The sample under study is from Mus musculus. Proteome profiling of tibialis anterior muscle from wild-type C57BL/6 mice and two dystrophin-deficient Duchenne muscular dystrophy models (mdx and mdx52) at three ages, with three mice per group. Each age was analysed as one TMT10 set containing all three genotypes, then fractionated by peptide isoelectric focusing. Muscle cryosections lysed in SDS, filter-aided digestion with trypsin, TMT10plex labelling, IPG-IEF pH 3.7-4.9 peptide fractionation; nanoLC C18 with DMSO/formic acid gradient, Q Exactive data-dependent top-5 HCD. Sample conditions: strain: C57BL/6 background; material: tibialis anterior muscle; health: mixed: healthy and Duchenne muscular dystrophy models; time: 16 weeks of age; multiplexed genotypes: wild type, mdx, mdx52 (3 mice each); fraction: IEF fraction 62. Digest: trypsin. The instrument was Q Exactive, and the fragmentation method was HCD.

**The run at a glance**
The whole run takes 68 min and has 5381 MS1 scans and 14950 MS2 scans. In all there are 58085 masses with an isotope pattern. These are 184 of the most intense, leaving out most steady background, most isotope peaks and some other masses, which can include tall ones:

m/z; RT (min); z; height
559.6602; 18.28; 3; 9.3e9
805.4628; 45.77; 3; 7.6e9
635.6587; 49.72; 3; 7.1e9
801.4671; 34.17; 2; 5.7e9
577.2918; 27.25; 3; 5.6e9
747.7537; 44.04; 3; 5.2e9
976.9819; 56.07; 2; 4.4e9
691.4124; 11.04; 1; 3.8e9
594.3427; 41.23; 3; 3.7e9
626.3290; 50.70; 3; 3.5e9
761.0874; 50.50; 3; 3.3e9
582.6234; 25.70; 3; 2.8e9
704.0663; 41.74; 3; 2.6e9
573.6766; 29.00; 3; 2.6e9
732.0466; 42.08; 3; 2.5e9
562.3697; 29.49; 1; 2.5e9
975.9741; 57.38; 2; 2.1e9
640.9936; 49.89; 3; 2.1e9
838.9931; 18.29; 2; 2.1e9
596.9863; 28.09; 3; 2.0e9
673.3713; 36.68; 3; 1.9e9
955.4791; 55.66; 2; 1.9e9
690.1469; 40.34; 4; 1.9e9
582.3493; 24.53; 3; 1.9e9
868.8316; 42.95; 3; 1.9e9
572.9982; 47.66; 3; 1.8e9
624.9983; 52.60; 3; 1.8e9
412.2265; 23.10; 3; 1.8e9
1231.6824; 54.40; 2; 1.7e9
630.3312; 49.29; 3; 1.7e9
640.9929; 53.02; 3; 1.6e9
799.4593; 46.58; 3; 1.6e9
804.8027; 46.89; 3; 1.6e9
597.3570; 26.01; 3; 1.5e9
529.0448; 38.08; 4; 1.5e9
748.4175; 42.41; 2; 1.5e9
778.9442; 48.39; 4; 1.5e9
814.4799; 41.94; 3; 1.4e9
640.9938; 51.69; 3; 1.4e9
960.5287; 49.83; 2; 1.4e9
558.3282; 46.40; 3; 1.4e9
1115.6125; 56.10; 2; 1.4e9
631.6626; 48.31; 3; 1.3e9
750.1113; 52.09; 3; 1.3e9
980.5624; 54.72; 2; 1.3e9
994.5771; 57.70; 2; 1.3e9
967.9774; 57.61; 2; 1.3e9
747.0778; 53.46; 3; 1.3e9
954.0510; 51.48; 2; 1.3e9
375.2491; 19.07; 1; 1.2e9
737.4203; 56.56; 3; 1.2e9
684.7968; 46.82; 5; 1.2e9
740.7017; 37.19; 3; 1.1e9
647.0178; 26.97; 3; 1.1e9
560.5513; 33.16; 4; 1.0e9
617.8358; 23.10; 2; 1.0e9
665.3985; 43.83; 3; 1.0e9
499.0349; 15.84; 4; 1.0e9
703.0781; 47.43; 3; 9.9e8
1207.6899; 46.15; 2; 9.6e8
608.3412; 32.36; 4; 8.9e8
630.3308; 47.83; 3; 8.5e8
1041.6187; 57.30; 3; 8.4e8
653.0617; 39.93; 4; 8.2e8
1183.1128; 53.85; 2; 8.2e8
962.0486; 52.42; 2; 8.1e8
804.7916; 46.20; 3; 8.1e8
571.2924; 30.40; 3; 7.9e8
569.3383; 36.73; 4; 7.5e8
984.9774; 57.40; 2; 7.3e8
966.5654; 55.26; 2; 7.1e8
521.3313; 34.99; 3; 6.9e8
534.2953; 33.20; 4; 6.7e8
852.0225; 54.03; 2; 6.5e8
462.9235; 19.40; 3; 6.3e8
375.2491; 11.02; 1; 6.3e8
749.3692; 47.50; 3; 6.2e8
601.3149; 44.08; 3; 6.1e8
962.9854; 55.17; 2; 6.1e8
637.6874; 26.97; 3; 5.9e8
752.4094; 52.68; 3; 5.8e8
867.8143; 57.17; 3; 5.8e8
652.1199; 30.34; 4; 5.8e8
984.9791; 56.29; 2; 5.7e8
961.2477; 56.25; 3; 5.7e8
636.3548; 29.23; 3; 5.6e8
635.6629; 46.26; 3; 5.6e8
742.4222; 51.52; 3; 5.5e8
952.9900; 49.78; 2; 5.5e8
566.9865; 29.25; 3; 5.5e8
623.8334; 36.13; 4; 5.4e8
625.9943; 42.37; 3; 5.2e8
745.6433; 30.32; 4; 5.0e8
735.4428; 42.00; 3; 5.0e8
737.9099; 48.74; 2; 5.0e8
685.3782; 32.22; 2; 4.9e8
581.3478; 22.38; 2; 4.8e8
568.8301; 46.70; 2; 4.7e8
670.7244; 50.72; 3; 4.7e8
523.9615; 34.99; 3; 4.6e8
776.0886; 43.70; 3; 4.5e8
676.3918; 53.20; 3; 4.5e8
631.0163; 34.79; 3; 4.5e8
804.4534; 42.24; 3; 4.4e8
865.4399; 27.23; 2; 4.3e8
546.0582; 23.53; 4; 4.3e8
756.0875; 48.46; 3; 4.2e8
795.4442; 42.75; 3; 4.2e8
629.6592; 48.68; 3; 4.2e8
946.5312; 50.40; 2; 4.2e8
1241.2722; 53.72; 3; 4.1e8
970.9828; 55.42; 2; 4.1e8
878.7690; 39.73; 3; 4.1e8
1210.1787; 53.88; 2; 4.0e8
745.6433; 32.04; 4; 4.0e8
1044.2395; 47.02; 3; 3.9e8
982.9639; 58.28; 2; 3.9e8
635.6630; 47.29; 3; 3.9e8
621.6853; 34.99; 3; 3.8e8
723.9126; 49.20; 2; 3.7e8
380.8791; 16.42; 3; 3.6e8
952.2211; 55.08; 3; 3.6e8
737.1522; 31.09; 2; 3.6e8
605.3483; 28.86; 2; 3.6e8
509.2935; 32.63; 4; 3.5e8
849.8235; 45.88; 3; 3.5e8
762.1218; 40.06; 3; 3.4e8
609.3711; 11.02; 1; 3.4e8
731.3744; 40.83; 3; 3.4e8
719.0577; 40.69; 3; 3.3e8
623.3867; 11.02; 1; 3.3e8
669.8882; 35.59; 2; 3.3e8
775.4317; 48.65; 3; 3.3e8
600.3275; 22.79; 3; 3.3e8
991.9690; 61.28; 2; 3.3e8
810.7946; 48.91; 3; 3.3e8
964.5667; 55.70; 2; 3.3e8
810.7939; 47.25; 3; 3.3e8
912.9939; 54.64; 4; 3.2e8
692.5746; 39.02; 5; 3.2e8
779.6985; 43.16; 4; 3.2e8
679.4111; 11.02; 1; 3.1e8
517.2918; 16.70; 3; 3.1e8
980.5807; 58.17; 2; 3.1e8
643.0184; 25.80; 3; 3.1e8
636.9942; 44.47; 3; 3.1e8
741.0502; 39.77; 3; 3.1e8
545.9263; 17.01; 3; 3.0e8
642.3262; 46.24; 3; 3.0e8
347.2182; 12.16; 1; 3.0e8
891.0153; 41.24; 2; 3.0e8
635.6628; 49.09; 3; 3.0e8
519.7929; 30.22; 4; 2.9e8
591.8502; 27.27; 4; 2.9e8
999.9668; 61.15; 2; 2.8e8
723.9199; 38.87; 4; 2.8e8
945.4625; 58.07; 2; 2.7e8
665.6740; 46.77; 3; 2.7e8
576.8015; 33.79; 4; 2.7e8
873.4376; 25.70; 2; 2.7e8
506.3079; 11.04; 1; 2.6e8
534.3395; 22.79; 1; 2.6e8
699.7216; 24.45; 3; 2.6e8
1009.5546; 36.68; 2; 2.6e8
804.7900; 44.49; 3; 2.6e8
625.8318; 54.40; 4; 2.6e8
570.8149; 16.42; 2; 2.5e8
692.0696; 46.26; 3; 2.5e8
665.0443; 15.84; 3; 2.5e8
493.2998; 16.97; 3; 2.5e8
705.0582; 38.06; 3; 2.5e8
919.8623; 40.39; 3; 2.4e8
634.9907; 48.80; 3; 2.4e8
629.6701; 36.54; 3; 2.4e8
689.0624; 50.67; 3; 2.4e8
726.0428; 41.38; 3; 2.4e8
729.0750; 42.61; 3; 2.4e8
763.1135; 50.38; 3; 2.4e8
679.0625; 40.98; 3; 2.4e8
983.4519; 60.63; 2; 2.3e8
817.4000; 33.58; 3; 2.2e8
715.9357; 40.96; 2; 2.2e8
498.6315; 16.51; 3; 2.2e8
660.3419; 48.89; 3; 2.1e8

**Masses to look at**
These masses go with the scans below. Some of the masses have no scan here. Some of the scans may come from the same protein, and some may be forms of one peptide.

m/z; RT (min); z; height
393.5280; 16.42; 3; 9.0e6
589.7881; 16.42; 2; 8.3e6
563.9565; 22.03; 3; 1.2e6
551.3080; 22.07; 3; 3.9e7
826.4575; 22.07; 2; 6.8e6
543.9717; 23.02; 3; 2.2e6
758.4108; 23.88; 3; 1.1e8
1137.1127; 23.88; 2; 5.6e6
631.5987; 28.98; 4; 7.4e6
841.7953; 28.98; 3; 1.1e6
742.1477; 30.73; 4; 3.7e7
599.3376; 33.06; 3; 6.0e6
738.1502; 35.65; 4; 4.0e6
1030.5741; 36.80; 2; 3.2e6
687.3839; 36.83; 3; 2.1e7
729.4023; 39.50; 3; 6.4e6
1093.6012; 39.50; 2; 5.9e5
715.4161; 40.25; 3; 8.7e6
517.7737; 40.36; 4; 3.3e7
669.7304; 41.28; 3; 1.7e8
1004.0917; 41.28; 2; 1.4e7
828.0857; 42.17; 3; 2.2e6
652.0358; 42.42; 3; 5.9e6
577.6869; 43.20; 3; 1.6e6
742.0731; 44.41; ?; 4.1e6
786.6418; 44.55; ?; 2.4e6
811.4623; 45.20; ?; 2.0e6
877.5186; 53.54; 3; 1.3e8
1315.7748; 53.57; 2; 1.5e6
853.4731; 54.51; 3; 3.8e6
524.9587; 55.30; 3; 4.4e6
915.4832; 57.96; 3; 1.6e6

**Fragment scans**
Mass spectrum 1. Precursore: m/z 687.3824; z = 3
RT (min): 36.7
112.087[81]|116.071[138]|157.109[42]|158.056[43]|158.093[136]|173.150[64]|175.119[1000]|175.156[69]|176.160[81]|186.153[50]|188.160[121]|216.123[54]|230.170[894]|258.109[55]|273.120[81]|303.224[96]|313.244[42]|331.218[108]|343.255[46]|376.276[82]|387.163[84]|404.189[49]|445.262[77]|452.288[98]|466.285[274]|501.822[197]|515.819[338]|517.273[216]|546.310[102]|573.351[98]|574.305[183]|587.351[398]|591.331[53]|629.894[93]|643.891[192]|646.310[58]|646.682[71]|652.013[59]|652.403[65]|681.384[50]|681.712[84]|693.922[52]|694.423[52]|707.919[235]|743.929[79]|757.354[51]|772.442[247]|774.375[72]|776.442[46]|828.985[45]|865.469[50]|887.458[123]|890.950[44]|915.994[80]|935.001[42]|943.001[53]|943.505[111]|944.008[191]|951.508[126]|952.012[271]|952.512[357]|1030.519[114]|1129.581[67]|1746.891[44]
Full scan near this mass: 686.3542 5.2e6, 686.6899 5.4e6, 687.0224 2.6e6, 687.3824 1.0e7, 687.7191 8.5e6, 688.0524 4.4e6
Ion assignments:
y1 +R: 175.119
y3 +ND: 404.189
y4 +L: 517.273
y5 +E: 646.310
y6 +Q: 774.375
y7 +L: 887.458
y8 +E[Methyl]: 1030.519
y9 +V: 1129.581
y10²⁺ +K[TMT6plex]: 743.929
y12²⁺ +NE: 865.469
b1 +[TMT6plex]-T: 331.218
b2 +N: 445.262
b3 +E: 574.305
b4²⁺ +K[TMT6plex]: 466.285
b5²⁺ +V: 515.819
b6²⁺ +E[Methyl]: 587.351
b7²⁺ +L: 643.891
b8²⁺ +Q: 707.919
b9²⁺ +E: 772.442
b10²⁺ +L: 828.985
y1-H2O: 157.109
y1-NH3: 158.093
y2-NH3: 273.120
y3-NH3: 387.163
y6-NH3: 757.354
b12-NH3²⁺: 935.001
a1: 303.224
a3: 546.310
prec-H2O³⁺: 681.384
prec-NH3³⁺: 681.712
int. QE: 258.109
immonium R-NH3: 112.087
cleaved tag: 230.170
Proposed peptide: [TMT6plex]-TNEK[TMT6plex]VE[Methyl]LQELNDR
Certainty: fairly high
From: Desmin (Des, P31001) (or a close relative)

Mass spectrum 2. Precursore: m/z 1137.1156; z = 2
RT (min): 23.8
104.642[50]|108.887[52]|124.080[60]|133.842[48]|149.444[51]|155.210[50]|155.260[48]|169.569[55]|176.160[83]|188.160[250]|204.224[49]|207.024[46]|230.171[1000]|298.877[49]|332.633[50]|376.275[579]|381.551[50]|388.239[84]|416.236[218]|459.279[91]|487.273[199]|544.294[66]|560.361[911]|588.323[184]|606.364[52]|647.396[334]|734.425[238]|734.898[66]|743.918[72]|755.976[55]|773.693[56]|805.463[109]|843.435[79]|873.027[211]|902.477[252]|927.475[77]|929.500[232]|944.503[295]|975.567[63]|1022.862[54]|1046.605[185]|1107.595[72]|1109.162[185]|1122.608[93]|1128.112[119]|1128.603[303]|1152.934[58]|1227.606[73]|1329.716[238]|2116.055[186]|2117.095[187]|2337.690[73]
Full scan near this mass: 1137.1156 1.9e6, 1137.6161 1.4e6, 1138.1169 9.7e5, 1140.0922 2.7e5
Ion assignments:
y1 +K[TMT6plex]: 376.275
y3 +PS: 560.361
y4 +S: 647.396
y5 +S: 734.425
y6 +A: 805.463
y8 +AV: 975.567
y9 +A: 1046.605
y12 +PGE: 1329.716
y17²⁺: 929.500
b2 +[TMT6plex]-GE: 416.236
b3 +A: 487.273
b4 +T: 588.323
b7 +AER: 944.503
b10 +PGE: 1227.606
b7-NH3: 927.475
a2: 388.239
a3: 459.279
prec-H2O²⁺: 1128.112
prec-NH3²⁺: 1128.603
cleaved tag: 230.171
Proposed peptide: [TMT6plex]-GEATAERPGEAAVASSPSK[TMT6plex]
Certainty: high
From: Myristoylated alanine-rich C-kinase substrate (Marcks, P26645)

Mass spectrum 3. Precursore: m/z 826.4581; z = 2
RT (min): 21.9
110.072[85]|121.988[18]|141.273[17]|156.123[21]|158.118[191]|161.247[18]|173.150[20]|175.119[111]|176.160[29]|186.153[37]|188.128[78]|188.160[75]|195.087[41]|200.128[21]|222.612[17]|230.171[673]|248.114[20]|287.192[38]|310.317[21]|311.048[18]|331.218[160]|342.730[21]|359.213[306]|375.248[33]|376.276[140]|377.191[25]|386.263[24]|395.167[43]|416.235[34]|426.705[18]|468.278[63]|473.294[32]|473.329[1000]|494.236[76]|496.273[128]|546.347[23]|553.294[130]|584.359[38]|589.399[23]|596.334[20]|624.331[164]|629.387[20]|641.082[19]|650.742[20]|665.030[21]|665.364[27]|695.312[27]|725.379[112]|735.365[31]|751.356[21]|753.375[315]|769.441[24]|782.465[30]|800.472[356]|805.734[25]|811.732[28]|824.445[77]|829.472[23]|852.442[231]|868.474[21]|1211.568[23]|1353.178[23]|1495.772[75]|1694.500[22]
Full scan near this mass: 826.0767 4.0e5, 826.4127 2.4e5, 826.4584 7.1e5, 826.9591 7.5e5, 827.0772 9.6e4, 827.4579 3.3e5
Ion assignments:
y1 +K[TMT6plex]: 376.276
y2 +P: 473.329
y5 +PTE: 800.472
b1 +[TMT6plex]-E: 359.213
b2 +H: 496.273
b3 +G: 553.294
b4 +A: 624.331
b5 +E: 753.375
b5²⁺: 377.191
b6 +V: 852.442
y3-H2O: 584.359
y5-H2O: 782.465
b5-H2O: 735.365
a1: 331.218
a2: 468.278
a4: 596.334
a5: 725.379
a6: 824.445
int. HG: 195.087
int. HGAE: 395.167
immonium H: 110.072
cleaved tag: 230.171
Proposed peptide: [TMT6plex]-EHGAEVPTEPK[TMT6plex]
Certainty: high
From: EH domain-binding protein 1-like protein 1 (Ehbp1l1, Q99MS7)

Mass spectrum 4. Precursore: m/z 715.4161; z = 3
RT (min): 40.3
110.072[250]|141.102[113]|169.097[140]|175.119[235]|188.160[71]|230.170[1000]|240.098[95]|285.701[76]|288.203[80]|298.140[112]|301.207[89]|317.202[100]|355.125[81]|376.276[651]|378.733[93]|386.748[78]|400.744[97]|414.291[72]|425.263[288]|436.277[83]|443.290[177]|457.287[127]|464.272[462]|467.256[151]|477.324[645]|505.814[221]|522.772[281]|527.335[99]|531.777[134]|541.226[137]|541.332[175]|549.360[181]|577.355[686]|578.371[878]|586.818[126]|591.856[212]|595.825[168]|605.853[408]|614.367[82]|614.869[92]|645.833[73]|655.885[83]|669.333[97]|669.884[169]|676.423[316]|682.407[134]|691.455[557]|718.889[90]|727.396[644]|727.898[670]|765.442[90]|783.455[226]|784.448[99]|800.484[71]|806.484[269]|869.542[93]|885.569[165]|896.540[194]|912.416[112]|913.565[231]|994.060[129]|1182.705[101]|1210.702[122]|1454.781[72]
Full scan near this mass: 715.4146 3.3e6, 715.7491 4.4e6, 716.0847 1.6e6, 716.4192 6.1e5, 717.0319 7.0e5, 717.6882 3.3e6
Ion assignments:
y1 +K[TMT6plex]: 376.276
y2 +T: 477.324
y3 +T: 578.371
y4 +L: 691.455
y5 +D: 806.484
b1 +[TMT6plex]-A: 301.207
b2 +L: 414.291
b3²⁺ +R: 285.701
b5 +ET: 800.484
b5²⁺: 400.744
b6 +L: 913.565
b6²⁺: 457.287
b7²⁺ +P: 505.814
b8²⁺ +A: 541.332
b9 +E: 1210.702
b9²⁺: 605.853
b10²⁺ +Q: 669.884
b11²⁺ +D: 727.396
b4-NH3: 682.407
b5-NH3: 783.455
b6-NH3: 896.540
b11-NH3²⁺: 718.889
a6: 885.569
a9: 1182.705
int. PA-CO: 141.102
int. PA: 169.097
int. PAE: 298.140
int. PAEQD: 541.226
cleaved tag: 230.170
b11²⁺+i: 727.898
Proposed peptide: [TMT6plex]-ALRETLPAEQDLTTK[TMT6plex]
Certainty: high
From: Proteasome subunit alpha type-1 (Psma1, Q9R1P4)

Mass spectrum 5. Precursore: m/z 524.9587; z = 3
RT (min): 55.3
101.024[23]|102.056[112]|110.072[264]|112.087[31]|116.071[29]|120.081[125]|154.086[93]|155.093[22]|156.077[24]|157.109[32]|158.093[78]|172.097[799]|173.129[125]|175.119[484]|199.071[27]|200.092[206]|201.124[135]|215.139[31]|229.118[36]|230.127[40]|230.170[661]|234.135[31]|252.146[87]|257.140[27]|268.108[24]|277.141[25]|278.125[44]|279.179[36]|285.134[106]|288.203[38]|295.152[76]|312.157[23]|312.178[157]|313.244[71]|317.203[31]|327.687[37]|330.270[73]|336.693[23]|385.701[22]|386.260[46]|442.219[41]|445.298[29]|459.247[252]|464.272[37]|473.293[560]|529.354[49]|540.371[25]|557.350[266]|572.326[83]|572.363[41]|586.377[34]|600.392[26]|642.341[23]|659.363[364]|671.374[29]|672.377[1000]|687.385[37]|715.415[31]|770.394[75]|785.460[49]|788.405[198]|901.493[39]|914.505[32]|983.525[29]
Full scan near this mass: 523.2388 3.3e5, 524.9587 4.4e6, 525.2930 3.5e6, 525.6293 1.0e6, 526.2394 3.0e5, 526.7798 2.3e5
Ion assignments:
y1 +R: 175.119
y2 +H: 312.178
y3 +F: 459.247
y3²⁺: 230.127
y4 +L: 572.326
y5 +S: 659.363
y6 +E: 788.405
y7 +L: 901.493
b2 +[TMT6plex]-VK[Succinyl]: 557.350
b2²⁺: 279.179
b3 +D: 672.377
b3²⁺: 336.693
b4 +L: 785.460
b5 +E: 914.505
y1-H2O: 157.109
y1-NH3: 158.093
y2-NH3: 295.152
y3-NH3: 442.219
y5-NH3: 642.341
y6-H2O: 770.394
y6-H2O²⁺: 385.701
b3-H2O²⁺: 327.687
b6-H2O: 983.525
a2: 529.354
int. SL-CO: 173.129
int. SL: 201.124
int. DL: 229.118
int. FH-CO: 257.140
int. FH: 285.134
immonium E: 102.056
immonium H: 110.072
immonium R-NH3: 112.087
immonium F: 120.081
cleaved tag: 230.170
Proposed peptide: [TMT6plex]-VK[Succinyl]DLESLFHR
Certainty: fairly high
From: Lamin-B2 (Lmnb2, P21619)

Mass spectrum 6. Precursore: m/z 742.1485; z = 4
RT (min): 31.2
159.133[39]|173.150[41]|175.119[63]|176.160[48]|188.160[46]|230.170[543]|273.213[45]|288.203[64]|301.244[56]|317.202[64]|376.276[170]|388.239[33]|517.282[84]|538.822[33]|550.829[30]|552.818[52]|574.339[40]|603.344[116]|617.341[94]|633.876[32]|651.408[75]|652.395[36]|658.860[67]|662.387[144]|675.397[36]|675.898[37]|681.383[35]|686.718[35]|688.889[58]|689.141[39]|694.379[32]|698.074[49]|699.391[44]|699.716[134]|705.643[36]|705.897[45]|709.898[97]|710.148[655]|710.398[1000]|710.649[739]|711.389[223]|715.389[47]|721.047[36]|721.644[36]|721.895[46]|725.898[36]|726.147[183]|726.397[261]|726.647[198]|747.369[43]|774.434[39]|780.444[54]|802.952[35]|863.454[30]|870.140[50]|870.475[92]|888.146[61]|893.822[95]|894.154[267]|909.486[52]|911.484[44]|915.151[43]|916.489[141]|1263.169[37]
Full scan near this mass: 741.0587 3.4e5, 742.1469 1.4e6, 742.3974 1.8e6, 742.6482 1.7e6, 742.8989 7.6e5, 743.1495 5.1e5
Ion assignments:
y1 +K[TMT6plex]: 376.276
y3 +FQ: 651.408
y4 +E: 780.444
y5 +E: 909.486
y6²⁺ +K[TMT6plex]: 633.876
b1 +[TMT6plex]-S: 317.202
b2 +A: 388.239
b3 +E: 517.282
b5 +TE: 747.369
b6²⁺ +K[TMT6plex]: 552.818
b7²⁺ +E: 617.341
prec-CH4SO⁴⁺: 726.147
cleaved tag: 230.170
prec-CH4SO⁴⁺+i: 726.397
prec-CH4SO⁴⁺+2i: 726.647
Proposed peptide: [TMT6plex]-SAETEK[TMT6plex]EM[Oxidation]ATM[Oxidation]K[TMT6plex]EEFQK[TMT6plex]
Certainty: fairly high
From: Myosin-2 (Myh2, G3UW82) (or a close relative)

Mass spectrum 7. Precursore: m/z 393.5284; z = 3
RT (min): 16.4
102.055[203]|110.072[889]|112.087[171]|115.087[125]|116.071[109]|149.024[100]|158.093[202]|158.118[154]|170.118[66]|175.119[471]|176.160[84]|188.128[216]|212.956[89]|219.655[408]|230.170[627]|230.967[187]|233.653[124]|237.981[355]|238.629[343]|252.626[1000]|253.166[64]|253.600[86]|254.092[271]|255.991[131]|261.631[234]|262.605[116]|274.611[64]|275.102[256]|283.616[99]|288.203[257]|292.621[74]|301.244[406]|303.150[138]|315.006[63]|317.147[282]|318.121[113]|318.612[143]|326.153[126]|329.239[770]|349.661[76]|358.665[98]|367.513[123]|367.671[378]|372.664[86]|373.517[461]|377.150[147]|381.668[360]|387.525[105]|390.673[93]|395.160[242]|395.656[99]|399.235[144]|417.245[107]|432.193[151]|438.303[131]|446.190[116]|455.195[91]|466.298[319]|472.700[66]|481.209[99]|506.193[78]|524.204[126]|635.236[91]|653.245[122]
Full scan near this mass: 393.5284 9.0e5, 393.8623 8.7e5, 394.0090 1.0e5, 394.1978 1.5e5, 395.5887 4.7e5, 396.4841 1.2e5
Ion assignments:
y1 +R: 175.119
y2 +I: 288.203
y3 +E: 417.245
y4²⁺ +E[Cation:Ca]: 292.621
b1 +[TMT6plex]-V: 329.239
b2 +H: 466.298
b2²⁺: 233.653
b4²⁺ +EE[Cation:Ca]: 381.668
b5²⁺ +E: 446.190
y1-NH3: 158.093
y3-H2O: 399.235
y4-H2O²⁺: 283.616
b4-H2O²⁺: 372.664
a1: 301.244
a2: 438.303
prec-H2O³⁺: 387.525
immonium E: 102.055
immonium H: 110.072
immonium R-NH3: 112.087
cleaved tag: 230.170
Proposed peptide: [TMT6plex]-VHEEEIR, carrying a calcium ion in place of two protons (+37.947 Da) at an undetermined site
Certainty: fairly high
From: Desmin (Des, P31001)

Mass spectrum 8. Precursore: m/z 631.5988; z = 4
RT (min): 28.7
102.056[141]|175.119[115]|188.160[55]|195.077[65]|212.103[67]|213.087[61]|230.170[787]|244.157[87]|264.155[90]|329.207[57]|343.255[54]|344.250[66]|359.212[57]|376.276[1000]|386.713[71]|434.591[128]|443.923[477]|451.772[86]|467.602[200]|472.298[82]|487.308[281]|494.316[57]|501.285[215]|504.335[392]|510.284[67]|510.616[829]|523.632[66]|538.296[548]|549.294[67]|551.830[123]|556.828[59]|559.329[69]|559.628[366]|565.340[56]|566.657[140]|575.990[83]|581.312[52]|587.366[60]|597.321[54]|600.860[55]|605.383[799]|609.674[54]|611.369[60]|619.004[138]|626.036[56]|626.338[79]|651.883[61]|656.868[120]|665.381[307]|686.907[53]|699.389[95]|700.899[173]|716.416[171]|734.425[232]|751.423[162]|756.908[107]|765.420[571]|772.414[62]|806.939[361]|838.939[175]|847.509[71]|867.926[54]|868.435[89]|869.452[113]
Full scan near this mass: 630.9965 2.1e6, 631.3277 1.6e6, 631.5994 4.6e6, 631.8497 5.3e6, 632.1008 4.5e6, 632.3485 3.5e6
Ion assignments:
y1 +K[TMT6plex]: 376.276
y2 +Q: 504.335
y3 +T: 605.383
y4 +E: 734.425
y5 +L: 847.509
b5: 772.414
b5²⁺: 386.713
b6²⁺ +K[TMT6plex]: 565.340
b7²⁺ +A: 600.860
b8²⁺ +E: 665.381
b8³⁺: 443.923
b9²⁺ +A: 700.899
b9³⁺: 467.602
b10²⁺ +E: 765.420
b10³⁺: 510.616
b11²⁺ +M[Oxidation]: 838.939
b11³⁺: 559.628
b12³⁺ +L: 597.321
y2-NH3: 487.308
y2-NH3²⁺: 244.157
y4-H2O: 716.416
b6-NH3²⁺: 556.828
b8-NH3²⁺: 656.868
b10-NH3²⁺: 756.908
immonium E: 102.056
cleaved tag: 230.170
Proposed peptide: [TMT6plex]-RGEAEK[TMT6plex]AEAEM[Oxidation]LETQK[TMT6plex]
Certainty: high
From: EH domain-binding protein 1-like protein 1 (Ehbp1l1, Q99MS7)

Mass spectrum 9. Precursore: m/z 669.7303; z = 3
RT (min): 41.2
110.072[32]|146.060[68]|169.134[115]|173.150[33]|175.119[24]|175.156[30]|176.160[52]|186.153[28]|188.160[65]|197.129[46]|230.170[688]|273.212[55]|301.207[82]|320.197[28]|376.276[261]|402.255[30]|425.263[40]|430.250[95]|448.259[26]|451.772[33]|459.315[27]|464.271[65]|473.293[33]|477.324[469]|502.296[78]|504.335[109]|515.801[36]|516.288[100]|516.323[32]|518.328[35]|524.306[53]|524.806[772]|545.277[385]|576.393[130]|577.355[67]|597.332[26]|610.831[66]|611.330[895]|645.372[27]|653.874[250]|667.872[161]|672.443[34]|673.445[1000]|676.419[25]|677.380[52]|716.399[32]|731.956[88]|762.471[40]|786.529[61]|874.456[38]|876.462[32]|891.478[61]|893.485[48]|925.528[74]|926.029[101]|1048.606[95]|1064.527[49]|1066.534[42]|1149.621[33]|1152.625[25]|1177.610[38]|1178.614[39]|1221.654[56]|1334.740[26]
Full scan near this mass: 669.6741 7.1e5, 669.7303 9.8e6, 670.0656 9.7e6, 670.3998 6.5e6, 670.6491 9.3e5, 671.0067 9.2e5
Ion assignments:
y1 +K[TMT6plex]: 376.276
y2 +T: 477.324
y3 +V: 576.393
y4 +P: 673.445
y5 +I: 786.529
y8²⁺ +K[TMT6plex]EW[Trp->Kynurenin]: 731.956
b1 +[TMT6plex]-A: 301.207
b2 +E: 430.250
b3 +D: 545.277
b4²⁺ +K[TMT6plex]: 451.772
b5²⁺ +E: 516.288
b6 +W[Trp->Kynurenin]: 1221.654
b6²⁺: 611.330
b7 +I: 1334.740
b7²⁺: 667.872
b8²⁺ +P: 716.399
y2-H2O: 459.315
a1: 273.212
a2: 402.255
int. PV-CO: 169.134
int. PV: 197.129
int. DK[TMT6plex]: 473.293
int. K[TMT6plex]EW[Trp->Kynurenin]: 677.380
cleaved tag: 230.170
Proposed peptide: [TMT6plex]-AEDK[TMT6plex]EW[Trp->Kynurenin]IPVTK[TMT6plex]
Certainty: fairly high
From: Small ribosomal subunit protein uS5 (Rps2, P25444)

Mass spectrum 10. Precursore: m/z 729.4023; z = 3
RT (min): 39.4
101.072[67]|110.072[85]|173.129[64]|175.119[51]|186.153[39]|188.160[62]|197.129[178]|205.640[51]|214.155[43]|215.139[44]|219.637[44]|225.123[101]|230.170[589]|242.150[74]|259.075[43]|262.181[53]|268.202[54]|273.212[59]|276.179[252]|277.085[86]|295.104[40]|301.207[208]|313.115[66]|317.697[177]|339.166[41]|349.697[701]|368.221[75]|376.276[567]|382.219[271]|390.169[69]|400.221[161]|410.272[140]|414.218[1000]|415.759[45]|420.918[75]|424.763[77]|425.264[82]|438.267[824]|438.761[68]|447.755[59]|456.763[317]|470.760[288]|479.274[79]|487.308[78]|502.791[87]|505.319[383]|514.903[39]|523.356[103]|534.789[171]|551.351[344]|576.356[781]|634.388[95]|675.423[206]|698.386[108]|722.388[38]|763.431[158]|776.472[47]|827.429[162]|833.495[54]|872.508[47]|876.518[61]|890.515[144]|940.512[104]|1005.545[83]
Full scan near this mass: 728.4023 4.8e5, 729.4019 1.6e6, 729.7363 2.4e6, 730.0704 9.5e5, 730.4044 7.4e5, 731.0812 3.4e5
Ion assignments:
y1 +K[TMT6plex]: 376.276
y2 +E: 505.319
y3 +A: 576.356
y4 +V: 675.423
y5 +T: 776.472
y6 +G: 833.495
y7 +G: 890.515
y8 +N[Deamidated]: 1005.545
b1 +[TMT6plex]-A: 301.207
b2 +H: 438.267
b2²⁺: 219.637
b3 +I: 551.351
b3²⁺: 276.179
b4 +M[Oxidation]: 698.386
b4²⁺: 349.697
b5 +E: 827.429
b5²⁺: 414.218
b6 +I: 940.512
b6²⁺: 470.760
b7²⁺ +Q: 534.789
y2-H2O: 487.308
y7-H2O: 872.508
b4-CH4SO: 634.388
b5-CH4SO: 763.431
b6-CH4SO: 876.518
a1: 273.212
a2: 410.272
a3: 523.356
int. IQ-CO: 214.155
int. IQ: 242.150
int. M[Oxidation]E-H2O: 259.075
int. M[Oxidation]E: 277.085
int. IM[Oxidation]E: 390.169
immonium Q: 101.072
immonium H: 110.072
cleaved tag: 230.170
Proposed peptide: [TMT6plex]-AHIM[Oxidation]EIQLN[Deamidated]GGTVAEK[TMT6plex]
Certainty: high
From: Large ribosomal subunit protein uL3-like (Rpl3l, E9PWZ3)

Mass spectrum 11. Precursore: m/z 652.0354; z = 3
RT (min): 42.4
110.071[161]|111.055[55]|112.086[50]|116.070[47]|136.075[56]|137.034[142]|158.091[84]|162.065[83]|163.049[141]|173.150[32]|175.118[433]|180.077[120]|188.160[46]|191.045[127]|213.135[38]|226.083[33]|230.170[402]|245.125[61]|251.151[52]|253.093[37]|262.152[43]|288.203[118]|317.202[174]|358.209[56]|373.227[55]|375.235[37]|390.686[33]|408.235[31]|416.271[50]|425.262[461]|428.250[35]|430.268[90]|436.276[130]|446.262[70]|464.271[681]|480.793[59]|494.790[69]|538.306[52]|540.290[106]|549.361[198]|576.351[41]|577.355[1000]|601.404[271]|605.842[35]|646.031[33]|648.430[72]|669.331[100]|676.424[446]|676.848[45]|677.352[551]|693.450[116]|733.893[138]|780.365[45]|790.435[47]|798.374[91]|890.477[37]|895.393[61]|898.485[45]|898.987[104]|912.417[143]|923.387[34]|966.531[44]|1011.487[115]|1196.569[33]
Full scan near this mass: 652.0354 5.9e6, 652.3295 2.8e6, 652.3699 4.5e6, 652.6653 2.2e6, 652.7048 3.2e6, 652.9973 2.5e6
Ion assignments:
y1 +R: 175.118
y2 +S: 262.152
y3 +L: 375.235
y5 +LI: 601.404
y8 +SYD: 966.531
b1 +[TMT6plex]-E[Methyl]: 373.227
b3²⁺ +K[TMT6plex]E: 430.268
b4²⁺ +E: 494.790
b5²⁺ +S: 538.306
b7²⁺ +YD: 677.352
b8²⁺ +L: 733.893
b9²⁺ +I: 790.435
y1-NH3: 158.091
y2-NH3: 245.125
y3-NH3: 358.209
prec-H2O³⁺: 646.031
immonium R-NH3: 112.086
immonium Y: 136.075
cleaved tag: 230.170
Proposed peptide: [TMT6plex]-E[Methyl]K[TMT6plex]EESYDLILSR
Certainty: medium
Other possibilities: [TMT6plex]-EK[TMT6plex]E[Methyl]ESYDLILSR (very low)
Too few site-determining ions to place the modification firmly.
From: Glutathione S-transferase A4 (Gsta4, P24472)

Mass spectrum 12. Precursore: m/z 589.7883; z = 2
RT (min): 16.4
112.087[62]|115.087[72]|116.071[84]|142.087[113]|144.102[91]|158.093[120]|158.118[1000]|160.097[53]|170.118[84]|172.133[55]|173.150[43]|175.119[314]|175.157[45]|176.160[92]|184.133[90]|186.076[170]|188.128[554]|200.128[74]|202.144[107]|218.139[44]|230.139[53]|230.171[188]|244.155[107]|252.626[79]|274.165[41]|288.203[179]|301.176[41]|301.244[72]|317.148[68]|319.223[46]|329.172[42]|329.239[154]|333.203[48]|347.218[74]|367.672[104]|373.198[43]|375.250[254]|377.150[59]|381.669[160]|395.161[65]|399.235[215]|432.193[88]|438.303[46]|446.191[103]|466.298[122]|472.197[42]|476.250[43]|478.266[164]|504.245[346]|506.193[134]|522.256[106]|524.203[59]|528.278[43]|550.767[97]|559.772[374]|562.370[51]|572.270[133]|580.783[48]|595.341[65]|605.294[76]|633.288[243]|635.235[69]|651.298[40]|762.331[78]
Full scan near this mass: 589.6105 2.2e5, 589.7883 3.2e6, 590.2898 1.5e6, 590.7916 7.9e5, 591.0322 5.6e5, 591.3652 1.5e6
Same neutral mass as scan 7, at another charge and at about the same time. A modification may sit on another residue here, which would move the fragments between the two sites. Shared peaks include scan 7's b1, b2, b4²⁺, b5²⁺, y1 and y2.
Ion assignments:
y1 +R: 175.119
y2 +I: 288.203
b1 +[TMT6plex]-V: 329.239
b2 +H: 466.298
b3 +E[Cation:Ca]: 633.288
b4 +E: 762.331
b4²⁺: 381.669
b5²⁺ +E: 446.191
y1-NH3: 158.093
y3-H2O: 399.235
y4-H2O: 528.278
a1: 301.244
a2: 438.303
a3: 605.294
prec-H2O²⁺: 580.783
immonium R-NH3: 112.087
cleaved tag: 230.171
Proposed peptide: [TMT6plex]-VHEEEIR + a calcium ion in place of two protons (+37.947 Da) (site open)
Certainty: fairly high
From: Desmin (Des, P31001)

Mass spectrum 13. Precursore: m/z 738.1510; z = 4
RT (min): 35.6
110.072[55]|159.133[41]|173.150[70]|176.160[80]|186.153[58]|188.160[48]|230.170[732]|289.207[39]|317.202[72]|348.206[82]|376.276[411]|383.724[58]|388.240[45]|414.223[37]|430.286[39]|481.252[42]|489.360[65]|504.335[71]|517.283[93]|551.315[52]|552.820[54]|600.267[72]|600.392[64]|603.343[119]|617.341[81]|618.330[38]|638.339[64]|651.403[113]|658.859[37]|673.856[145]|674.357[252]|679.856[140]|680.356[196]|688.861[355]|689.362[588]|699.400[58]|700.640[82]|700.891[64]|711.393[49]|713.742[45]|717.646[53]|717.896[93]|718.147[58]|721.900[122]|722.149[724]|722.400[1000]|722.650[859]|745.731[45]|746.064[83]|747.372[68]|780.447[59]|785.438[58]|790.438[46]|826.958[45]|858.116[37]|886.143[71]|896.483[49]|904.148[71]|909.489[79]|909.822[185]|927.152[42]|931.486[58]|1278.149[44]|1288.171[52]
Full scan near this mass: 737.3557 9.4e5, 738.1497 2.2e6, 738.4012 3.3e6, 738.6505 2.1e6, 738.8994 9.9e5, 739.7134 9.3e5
Against scan 6, the neutral mass is about 15.99 Da lighter. Recurring here: scan 6's b3, b5, b6²⁺, b7²⁺, y1, y3, y4 and y5.
Ion assignments:
y1 +K[TMT6plex]: 376.276
y2 +Q: 504.335
y3 +F: 651.403
y4 +E: 780.447
y5 +E: 909.489
y7²⁺ +MK[TMT6plex]: 699.400
y9²⁺ +AT: 785.438
b1 +[TMT6plex]-S: 317.202
b2 +A: 388.240
b3 +E: 517.283
b4 +T: 618.330
b5 +E: 747.372
b6²⁺ +K[TMT6plex]: 552.820
b7²⁺ +E: 617.341
a1: 289.207
prec-CH4SO⁴⁺: 722.149
cleaved tag: 230.170
prec-CH4SO⁴⁺+i: 722.400
prec-CH4SO⁴⁺+2i: 722.650
Proposed peptide: [TMT6plex]-SAETEK[TMT6plex]EM[Oxidation]ATMK[TMT6plex]EEFQK[TMT6plex]
Certainty: high
From: Myosin-2 (Myh2, G3UW82) (or a close relative)

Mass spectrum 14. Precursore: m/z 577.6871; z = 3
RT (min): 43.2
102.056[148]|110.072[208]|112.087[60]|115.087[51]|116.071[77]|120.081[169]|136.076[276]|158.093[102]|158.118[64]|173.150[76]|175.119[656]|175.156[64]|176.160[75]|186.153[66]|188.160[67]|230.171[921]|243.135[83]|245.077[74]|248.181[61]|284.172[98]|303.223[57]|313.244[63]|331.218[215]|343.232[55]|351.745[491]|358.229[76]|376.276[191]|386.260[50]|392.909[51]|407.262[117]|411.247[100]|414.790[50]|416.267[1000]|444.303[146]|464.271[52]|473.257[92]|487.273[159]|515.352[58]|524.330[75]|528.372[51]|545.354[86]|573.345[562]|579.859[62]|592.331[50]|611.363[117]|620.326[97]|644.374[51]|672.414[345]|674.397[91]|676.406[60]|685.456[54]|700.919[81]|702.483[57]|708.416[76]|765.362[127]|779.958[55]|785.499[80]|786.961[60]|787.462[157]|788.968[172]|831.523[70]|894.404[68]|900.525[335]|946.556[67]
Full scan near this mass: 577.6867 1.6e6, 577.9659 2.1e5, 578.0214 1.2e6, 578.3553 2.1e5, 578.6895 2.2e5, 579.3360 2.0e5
Ion assignments:
y1 +R: 175.119
y4 +GLK[TMT6plex]: 702.483
y4²⁺: 351.745
y5 +E: 831.523
y5²⁺: 416.267
y6 +D: 946.556
y8²⁺ +VI: 579.859
y9²⁺ +E: 644.374
y10²⁺ +L: 700.919
b1 +[TMT6plex]-T: 331.218
b2 +L: 444.303
b3 +E: 573.345
b4 +V: 672.414
b5 +I: 785.499
b6 +D: 900.525
y1-NH3: 158.093
y2-NH3: 515.352
y4-NH3: 685.456
y4-NH3²⁺: 343.232
y5-H2O²⁺: 407.262
a1: 303.223
a3: 545.354
int. LE: 243.135
int. DE: 245.077
int. GLK[TMT6plex]: 528.372
immonium E: 102.056
immonium R-NH3: 112.087
cleaved tag: 230.171
Proposed peptide: [TMT6plex]-TLEVIDEGLK[TMT6plex]R
Certainty: high
From: Histidine protein methyltransferase 1 homolog (Mettl18, Q9CZ09)
Probably mixed in: [TMT6plex]-QEYDEAGPSIVHR/3 at m/z 577.30, with y3 411.247, b2 487.273, y4 524.330, y5 611.363, y6 708.416, b4 765.362, b5 894.404

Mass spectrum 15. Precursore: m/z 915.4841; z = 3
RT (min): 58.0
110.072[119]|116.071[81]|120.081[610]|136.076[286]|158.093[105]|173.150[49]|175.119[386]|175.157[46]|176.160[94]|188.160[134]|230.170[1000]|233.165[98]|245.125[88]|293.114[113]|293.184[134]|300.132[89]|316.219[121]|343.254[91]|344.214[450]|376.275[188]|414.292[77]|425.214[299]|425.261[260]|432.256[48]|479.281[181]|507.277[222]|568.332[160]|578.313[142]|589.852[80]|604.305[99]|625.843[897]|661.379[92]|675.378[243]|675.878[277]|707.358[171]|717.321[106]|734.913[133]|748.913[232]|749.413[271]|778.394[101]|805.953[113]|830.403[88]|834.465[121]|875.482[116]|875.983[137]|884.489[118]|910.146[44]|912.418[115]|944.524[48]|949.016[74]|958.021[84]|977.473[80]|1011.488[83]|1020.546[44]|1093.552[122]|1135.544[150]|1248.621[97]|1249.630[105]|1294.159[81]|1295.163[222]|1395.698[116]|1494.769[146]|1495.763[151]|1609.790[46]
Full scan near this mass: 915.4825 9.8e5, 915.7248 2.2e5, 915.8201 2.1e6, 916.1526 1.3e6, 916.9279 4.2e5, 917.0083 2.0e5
Ion assignments:
y1 +R: 175.119
y3 +YS: 425.214
y5 +YE: 717.321
y6 +L: 830.403
y7 +F: 977.473
y9 +GT: 1135.544
y10 +L: 1248.621
y11 +F: 1395.698
y12 +V: 1494.769
y13 +D: 1609.790
b1 +[TMT6plex]-N: 344.214
b2 +Y: 507.277
b3 +A: 578.313
b4 +E: 707.358
b5 +A: 778.394
b6²⁺ +K[TMT6plex]: 568.332
b7²⁺ +D: 625.843
b8²⁺ +V: 675.378
b9²⁺ +F: 748.913
b12²⁺ +LGT: 884.489
b13²⁺ +F: 958.021
y1-NH3: 158.093
y2-NH3: 245.125
b12-H2O²⁺: 875.482
b12-NH3²⁺: 875.983
b13-H2O²⁺: 949.016
a1: 316.219
a2: 479.281
int. YE: 293.114
immonium F: 120.081
immonium Y: 136.076
cleaved tag: 230.170
b8²⁺+i: 675.878
b9²⁺+i: 749.413
y10+i: 1249.630
y12+i: 1495.763
Proposed peptide: [TMT6plex]-NYAEAK[TMT6plex]DVFLGTFLYEYSR
Certainty: high
From: Albumin (Alb, P07724)

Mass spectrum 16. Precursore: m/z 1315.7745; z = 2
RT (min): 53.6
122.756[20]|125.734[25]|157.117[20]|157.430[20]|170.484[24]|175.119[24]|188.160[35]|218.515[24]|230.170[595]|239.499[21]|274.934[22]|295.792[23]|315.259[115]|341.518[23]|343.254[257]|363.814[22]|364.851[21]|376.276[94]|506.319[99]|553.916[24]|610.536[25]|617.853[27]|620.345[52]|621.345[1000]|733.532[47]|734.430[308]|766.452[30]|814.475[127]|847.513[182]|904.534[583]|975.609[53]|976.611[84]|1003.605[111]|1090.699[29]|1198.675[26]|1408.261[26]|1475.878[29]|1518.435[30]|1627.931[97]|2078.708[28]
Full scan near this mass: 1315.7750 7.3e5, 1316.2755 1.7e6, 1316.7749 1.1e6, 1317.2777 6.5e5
Ion assignments:
y1 +K[TMT6plex]: 376.276
y2 +K[TMT6plex]: 733.532
y11: 1627.931
y11²⁺: 814.475
b1 +[TMT6plex]-L: 343.254
b2 +Y: 506.319
b3 +D: 621.345
b4 +I: 734.430
b5 +L: 847.513
b6 +G: 904.534
b7 +V: 1003.605
a1: 315.259
a7: 975.609
cleaved tag: 230.170
Proposed peptide: [TMT6plex]-LYDILGVPPGASENELK[TMT6plex]K[TMT6plex]
Certainty: high
From: DnaJ homolog subfamily A member 2 (Dnaja2, Q9QYJ0)

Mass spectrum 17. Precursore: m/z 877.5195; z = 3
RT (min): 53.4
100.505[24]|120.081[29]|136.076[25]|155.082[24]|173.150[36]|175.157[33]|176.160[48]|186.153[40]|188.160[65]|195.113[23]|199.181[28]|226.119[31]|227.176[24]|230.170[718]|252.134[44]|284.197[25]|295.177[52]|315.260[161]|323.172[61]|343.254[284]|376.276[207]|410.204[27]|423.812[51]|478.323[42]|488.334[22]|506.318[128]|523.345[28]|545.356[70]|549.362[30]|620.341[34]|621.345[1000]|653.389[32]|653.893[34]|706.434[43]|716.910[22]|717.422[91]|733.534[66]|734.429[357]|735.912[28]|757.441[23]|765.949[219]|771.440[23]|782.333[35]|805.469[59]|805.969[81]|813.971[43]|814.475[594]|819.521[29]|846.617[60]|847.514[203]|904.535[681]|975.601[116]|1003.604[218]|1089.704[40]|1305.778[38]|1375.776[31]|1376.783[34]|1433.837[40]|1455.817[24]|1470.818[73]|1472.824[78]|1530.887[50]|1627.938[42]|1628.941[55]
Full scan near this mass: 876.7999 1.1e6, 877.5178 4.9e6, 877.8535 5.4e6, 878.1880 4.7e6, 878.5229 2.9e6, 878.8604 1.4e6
Same neutral mass as scan 16, at another charge and at about the same time. Shared peaks include scan 16's b4, b5, b6, b7, y1, y2, y11 and y11²⁺.
Ion assignments:
y1 +K[TMT6plex]: 376.276
y2 +K[TMT6plex]: 733.534
y3 +L: 846.617
y3²⁺: 423.812
y4²⁺ +E: 488.334
y5 +N: 1089.704
y5²⁺: 545.356
y7 +SE: 1305.778
y7²⁺: 653.389
y9 +GA: 1433.837
y9²⁺: 717.422
y10 +P: 1530.887
y10²⁺: 765.949
y11 +P: 1627.938
y11²⁺: 814.475
b1 +[TMT6plex]-L: 343.254
b2 +Y: 506.318
b3 +D: 621.345
b4 +I: 734.429
b5 +L: 847.514
b6 +G: 904.535
b7 +V: 1003.604
y10-NH3²⁺: 757.441
y11-H2O²⁺: 805.469
y11-NH3²⁺: 805.969
a1: 315.260
a2: 478.323
a4: 706.434
a5: 819.521
a7: 975.601
int. PG: 155.082
int. PP: 195.113
int. IL-CO: 199.181
int. PGA: 226.119
int. IL: 227.176
int. PPG: 252.134
int. ILG: 284.197
int. PPGA: 323.172
int. PPGAS: 410.204
immonium Y: 136.076
cleaved tag: 230.170
y7²⁺+i: 653.893
y11+i: 1628.941
Proposed peptide: [TMT6plex]-LYDILGVPPGASENELK[TMT6plex]K[TMT6plex]
Certainty: high
From: DnaJ homolog subfamily A member 2 (Dnaja2, Q9QYJ0)

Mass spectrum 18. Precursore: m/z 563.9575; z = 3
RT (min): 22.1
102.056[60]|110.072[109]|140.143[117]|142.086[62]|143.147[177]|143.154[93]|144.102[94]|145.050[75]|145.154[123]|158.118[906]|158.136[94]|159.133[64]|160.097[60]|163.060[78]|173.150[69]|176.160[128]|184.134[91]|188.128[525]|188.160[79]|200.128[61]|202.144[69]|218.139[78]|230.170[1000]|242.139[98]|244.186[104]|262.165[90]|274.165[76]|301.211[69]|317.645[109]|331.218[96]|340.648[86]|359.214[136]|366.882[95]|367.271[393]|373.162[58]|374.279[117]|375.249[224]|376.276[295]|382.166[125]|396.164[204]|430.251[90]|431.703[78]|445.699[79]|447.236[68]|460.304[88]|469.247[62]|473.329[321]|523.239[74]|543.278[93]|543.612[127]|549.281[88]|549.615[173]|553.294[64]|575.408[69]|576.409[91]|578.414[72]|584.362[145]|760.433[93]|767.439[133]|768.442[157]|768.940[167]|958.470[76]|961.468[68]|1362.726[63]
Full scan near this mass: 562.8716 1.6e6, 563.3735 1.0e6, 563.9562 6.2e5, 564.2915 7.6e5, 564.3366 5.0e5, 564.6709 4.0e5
Relative to scan 3, the neutral mass is about 37.95 Da heavier. The peaks in common include that scan's b1, b3, y1 and y2. Moved by the same mass, divided by the ion's charge: that scan's b5²⁺ to 396.164.
Ion assignments:
y1 +K[TMT6plex]: 376.276
y2 +P: 473.329
b1 +[TMT6plex]-E: 359.214
b3 +HG: 553.294
b5²⁺ +AE[Cation:Ca]: 396.164
b6²⁺ +V: 445.699
y3-H2O: 584.362
a1: 331.218
immonium E: 102.056
immonium H: 110.072
cleaved tag: 230.170
Proposed peptide: [TMT6plex]-EHGAEVPTEPK[TMT6plex] and a calcium ion in place of two protons (+37.947 Da), position not fixed by the fragments
Certainty: fairly high
From: EH domain-binding protein 1-like protein 1 (Ehbp1l1, Q99MS7)

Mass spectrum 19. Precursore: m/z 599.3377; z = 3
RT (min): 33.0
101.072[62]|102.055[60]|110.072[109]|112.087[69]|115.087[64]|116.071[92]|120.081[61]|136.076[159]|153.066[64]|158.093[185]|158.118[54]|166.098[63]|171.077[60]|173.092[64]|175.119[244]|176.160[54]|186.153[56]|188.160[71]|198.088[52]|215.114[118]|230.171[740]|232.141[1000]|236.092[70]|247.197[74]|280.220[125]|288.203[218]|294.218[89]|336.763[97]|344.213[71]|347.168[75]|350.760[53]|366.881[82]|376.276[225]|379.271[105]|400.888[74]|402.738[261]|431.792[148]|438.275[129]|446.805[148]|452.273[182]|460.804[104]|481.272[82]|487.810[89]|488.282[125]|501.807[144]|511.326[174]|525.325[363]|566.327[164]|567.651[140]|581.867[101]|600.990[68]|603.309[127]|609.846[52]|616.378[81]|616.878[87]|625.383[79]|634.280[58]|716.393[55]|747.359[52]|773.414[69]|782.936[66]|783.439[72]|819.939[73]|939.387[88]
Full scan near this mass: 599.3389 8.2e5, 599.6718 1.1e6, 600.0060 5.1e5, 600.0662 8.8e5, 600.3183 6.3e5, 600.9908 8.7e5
Ion assignments:
y1 +R: 175.119
y2 +G: 232.141
y3 +D: 347.168
y6 +SAE: 634.280
y7 +I: 747.359
b1²⁺ +[TMT6plex]-K[TMT6plex]: 294.218
b2²⁺ +L: 350.760
b3²⁺ +G: 379.271
b4²⁺ +Y: 460.804
b5²⁺ +E: 525.325
b6²⁺ +I: 581.867
b7²⁺ +S: 625.383
b10²⁺ +AED: 782.936
y1-NH3: 158.093
y2-NH3: 215.114
b7-H2O²⁺: 616.378
immonium E: 102.055
immonium R-NH3: 112.087
immonium Y: 136.076
cleaved tag: 230.171
b7-H2O²⁺+i: 616.878
b10²⁺+i: 783.439
Proposed peptide: [TMT6plex]-K[TMT6plex]LGYEISAEDGR
Certainty: high
From: Tensin-2 (Tns2, Q8CGB6)

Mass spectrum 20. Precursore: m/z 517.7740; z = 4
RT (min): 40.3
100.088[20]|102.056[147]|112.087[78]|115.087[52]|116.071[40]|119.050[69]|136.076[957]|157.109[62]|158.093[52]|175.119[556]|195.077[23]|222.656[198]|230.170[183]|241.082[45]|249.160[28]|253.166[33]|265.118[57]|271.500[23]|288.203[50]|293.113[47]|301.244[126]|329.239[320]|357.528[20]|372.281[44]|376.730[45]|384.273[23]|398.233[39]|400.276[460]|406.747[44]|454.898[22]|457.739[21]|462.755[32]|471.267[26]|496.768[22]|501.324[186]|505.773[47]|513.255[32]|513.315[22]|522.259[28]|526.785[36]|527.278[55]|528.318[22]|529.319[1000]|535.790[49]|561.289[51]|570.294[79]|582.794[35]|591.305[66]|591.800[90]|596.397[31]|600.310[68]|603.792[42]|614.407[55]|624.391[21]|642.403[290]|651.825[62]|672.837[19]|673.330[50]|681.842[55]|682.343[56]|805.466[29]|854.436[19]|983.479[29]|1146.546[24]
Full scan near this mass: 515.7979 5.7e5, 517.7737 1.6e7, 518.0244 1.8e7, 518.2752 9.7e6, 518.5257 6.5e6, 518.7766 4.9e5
Ion assignments:
y1 +R: 175.119
y3²⁺ +LR: 222.656
b1 +[TMT6plex]-V: 329.239
b2 +A: 400.276
b3 +E: 529.319
b4 +L: 642.403
b5 +Y: 805.466
y1-H2O: 157.109
y1-NH3: 158.093
b4-H2O: 624.391
a1: 301.244
a2: 372.281
a3: 501.324
a4: 614.407
int. YE-CO: 265.118
int. YE: 293.113
immonium E: 102.056
immonium R-NH3: 112.087
immonium Y: 136.076
cleaved tag: 230.170
Proposed peptide: [TMT6plex]-VAELYEEEM[Oxidation]RELRR
Certainty: high
From: Desmin (Des, P31001)

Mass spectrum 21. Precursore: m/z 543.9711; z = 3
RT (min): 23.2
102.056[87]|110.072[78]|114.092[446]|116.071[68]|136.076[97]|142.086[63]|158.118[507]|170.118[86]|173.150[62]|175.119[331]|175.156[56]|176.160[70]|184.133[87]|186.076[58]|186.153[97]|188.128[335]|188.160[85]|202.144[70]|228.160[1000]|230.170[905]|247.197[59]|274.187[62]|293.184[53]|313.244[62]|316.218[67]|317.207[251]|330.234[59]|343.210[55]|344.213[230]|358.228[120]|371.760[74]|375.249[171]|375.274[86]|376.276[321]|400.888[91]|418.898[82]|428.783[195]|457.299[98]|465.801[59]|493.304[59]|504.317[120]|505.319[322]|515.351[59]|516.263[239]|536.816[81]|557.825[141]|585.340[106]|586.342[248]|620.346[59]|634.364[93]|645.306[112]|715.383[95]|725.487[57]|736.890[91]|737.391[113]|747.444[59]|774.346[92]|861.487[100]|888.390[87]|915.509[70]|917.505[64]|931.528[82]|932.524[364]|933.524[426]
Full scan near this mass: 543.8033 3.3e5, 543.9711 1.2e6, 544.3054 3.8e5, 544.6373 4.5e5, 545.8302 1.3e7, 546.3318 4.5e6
Ion assignments:
y1 +R: 175.119
y4²⁺ +PLK[TMT6plex]: 371.760
y5²⁺ +N: 428.783
y6²⁺ +E: 493.304
y7²⁺ +E: 557.825
b1 +[TMT6plex]-N: 344.213
b3 +GD: 516.263
b4 +E: 645.306
b5 +E: 774.346
b6 +N: 888.390
y2-NH3: 515.351
y4-NH3: 725.487
a1: 316.218
immonium E: 102.056
cleaved tag: 230.170
Proposed peptide: [TMT6plex]-NGDEENPLK[TMT6plex]R
Certainty: high
From: RNA-binding protein 5 (Rbm5, Q91YE7)

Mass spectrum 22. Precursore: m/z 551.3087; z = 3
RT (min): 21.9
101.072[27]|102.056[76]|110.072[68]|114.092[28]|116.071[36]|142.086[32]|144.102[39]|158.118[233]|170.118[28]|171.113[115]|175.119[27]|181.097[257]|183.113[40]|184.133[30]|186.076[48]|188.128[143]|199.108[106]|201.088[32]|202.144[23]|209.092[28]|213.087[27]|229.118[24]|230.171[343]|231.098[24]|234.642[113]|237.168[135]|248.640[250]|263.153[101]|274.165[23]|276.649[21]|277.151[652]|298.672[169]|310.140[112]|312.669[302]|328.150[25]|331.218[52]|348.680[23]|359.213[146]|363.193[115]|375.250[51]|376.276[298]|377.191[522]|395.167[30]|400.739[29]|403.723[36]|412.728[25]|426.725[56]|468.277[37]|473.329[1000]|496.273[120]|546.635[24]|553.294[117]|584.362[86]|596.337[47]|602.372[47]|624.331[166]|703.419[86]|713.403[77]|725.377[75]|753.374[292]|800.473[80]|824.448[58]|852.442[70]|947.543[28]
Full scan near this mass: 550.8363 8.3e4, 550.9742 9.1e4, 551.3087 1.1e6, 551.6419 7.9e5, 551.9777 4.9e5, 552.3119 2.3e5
The same neutral mass as scan 3, in a different charge state and at about the same time. Shared peaks include scan 3's b3, b4, b5, b5²⁺, b6, y1, y2 and y5.
Ion assignments:
y1 +K[TMT6plex]: 376.276
y2 +P: 473.329
y2²⁺: 237.168
y3 +E: 602.372
y4 +T: 703.419
y5 +P: 800.473
y5²⁺: 400.739
b1 +[TMT6plex]-E: 359.213
b2 +H: 496.273
b2²⁺: 248.640
b3 +G: 553.294
b3²⁺: 277.151
b4 +A: 624.331
b4²⁺: 312.669
b5 +E: 753.374
b5²⁺: 377.191
b6 +V: 852.442
b6²⁺: 426.725
y3-H2O: 584.362
a1: 331.218
a2: 468.277
a4: 596.337
a5: 725.377
a6: 824.448
int. PT-CO: 171.113
int. PT-H2O: 181.097
int. PT: 199.108
int. AE: 201.088
int. TE-H2O: 213.087
int. EV: 229.118
int. TE: 231.098
int. PTE-H2O: 310.140
int. PTE: 328.150
int. HGAE: 395.167
immonium E: 102.056
immonium H: 110.072
cleaved tag: 230.171
Proposed peptide: [TMT6plex]-EHGAEVPTEPK[TMT6plex]
Certainty: high
From: EH domain-binding protein 1-like protein 1 (Ehbp1l1, Q99MS7)

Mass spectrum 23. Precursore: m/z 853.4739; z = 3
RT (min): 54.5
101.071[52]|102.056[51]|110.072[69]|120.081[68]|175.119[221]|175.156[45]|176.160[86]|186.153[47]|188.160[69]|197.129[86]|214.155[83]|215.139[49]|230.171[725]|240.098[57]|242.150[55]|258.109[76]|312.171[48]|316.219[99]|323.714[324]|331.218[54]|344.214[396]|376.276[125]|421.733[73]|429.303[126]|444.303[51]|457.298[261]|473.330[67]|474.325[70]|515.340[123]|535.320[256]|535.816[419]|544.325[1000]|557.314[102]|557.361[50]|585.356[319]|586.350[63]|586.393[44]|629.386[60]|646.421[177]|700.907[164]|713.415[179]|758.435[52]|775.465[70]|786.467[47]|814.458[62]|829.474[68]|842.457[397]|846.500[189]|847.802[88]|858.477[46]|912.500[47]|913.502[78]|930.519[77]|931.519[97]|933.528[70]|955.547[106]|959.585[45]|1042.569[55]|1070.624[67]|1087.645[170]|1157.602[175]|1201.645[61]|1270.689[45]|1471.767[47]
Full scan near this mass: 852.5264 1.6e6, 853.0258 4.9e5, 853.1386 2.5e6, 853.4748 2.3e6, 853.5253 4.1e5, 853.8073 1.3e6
Ion assignments: nothing assigned
Proposed peptide: no confident match

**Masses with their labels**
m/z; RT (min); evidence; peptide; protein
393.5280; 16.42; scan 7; [TMT6plex]-VHEEEIR and a calcium ion in place of two protons (+37.947 Da), position not fixed by the fragments; Des
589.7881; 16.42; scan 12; [TMT6plex]-VHEEEIR, carrying a calcium ion in place of two protons (+37.947 Da) at an undetermined site; Des
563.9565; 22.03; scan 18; [TMT6plex]-EHGAEVPTEPK[TMT6plex] and a calcium ion in place of two protons (+37.947 Da), position not fixed by the fragments; Ehbp1l1
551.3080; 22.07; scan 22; [TMT6plex]-EHGAEVPTEPK[TMT6plex]; Ehbp1l1
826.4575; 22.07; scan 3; [TMT6plex]-EHGAEVPTEPK[TMT6plex]; Ehbp1l1
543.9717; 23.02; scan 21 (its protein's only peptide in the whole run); [TMT6plex]-NGDEENPLK[TMT6plex]R; Rbm5 (rests on one peptide)
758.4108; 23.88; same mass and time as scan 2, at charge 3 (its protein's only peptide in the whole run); [TMT6plex]-GEATAERPGEAAVASSPSK[TMT6plex]; Marcks (rests on one peptide)
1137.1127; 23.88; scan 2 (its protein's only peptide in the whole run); [TMT6plex]-GEATAERPGEAAVASSPSK[TMT6plex]; Marcks (rests on one peptide)
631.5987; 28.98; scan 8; [TMT6plex]-RGEAEK[TMT6plex]AEAEM[Oxidation]LETQK[TMT6plex]; Ehbp1l1
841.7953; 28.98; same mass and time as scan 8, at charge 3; [TMT6plex]-RGEAEK[TMT6plex]AEAEM[Oxidation]LETQK[TMT6plex]; Ehbp1l1
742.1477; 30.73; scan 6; [TMT6plex]-SAETEK[TMT6plex]EM[Oxidation]ATM[Oxidation]K[TMT6plex]EEFQK[TMT6plex]; Myh2 (or a close relative)
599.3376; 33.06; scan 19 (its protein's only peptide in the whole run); [TMT6plex]-K[TMT6plex]LGYEISAEDGR; Tns2 (rests on one peptide)
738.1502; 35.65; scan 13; [TMT6plex]-SAETEK[TMT6plex]EM[Oxidation]ATMK[TMT6plex]EEFQK[TMT6plex]; Myh2 (or a close relative)
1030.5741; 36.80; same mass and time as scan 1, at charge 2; [TMT6plex]-TNEK[TMT6plex]VE[Methyl]LQELNDR; Des (or a close relative)
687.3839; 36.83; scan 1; [TMT6plex]-TNEK[TMT6plex]VE[Methyl]LQELNDR; Des (or a close relative)
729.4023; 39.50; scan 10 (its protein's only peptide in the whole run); [TMT6plex]-AHIM[Oxidation]EIQLN[Deamidated]GGTVAEK[TMT6plex]; Rpl3l (rests on one peptide)
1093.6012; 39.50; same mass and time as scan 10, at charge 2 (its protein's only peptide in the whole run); [TMT6plex]-AHIM[Oxidation]EIQLN[Deamidated]GGTVAEK[TMT6plex]; Rpl3l (rests on one peptide)
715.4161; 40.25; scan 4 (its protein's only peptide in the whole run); [TMT6plex]-ALRETLPAEQDLTTK[TMT6plex]; Psma1 (rests on one peptide)
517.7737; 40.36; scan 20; [TMT6plex]-VAELYEEEM[Oxidation]RELRR; Des
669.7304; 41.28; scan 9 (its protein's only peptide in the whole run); [TMT6plex]-AEDK[TMT6plex]EW[Trp->Kynurenin]IPVTK[TMT6plex]; Rps2 (rests on one peptide)
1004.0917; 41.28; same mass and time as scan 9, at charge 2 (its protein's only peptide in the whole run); [TMT6plex]-AEDK[TMT6plex]EW[Trp->Kynurenin]IPVTK[TMT6plex]; Rps2 (rests on one peptide)
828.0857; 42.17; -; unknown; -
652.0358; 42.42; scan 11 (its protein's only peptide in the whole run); [TMT6plex]-E[Methyl]K[TMT6plex]EESYDLILSR (site uncertain); Gsta4 (rests on one peptide)
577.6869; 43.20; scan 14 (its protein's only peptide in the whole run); [TMT6plex]-TLEVIDEGLK[TMT6plex]R; Mettl18 (rests on one peptide)
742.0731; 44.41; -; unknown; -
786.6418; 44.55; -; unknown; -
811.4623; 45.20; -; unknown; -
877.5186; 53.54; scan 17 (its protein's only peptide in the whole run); [TMT6plex]-LYDILGVPPGASENELK[TMT6plex]K[TMT6plex]; Dnaja2 (rests on one peptide)
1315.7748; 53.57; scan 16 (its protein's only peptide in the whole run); [TMT6plex]-LYDILGVPPGASENELK[TMT6plex]K[TMT6plex]; Dnaja2 (rests on one peptide)
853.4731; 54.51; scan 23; unknown; -
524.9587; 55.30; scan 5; [TMT6plex]-VK[Succinyl]DLESLFHR; Lmnb2
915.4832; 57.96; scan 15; [TMT6plex]-NYAEAK[TMT6plex]DVFLGTFLYEYSR; Alb

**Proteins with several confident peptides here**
- Scans 1, 7, 12 and 20: 3 peptides of Desmin (Des, P31001). These scans cover residues 105-117, 150-163 and 241-247 of its 469 residues. 1 of the peptides could also come from a close relative.
- Scans 3, 8, 18 and 22: 2 peptides of EH domain-binding protein 1-like protein 1 (Ehbp1l1, Q99MS7). These scans cover residues 1006-1021 and 1358-1368 of its 1716 residues.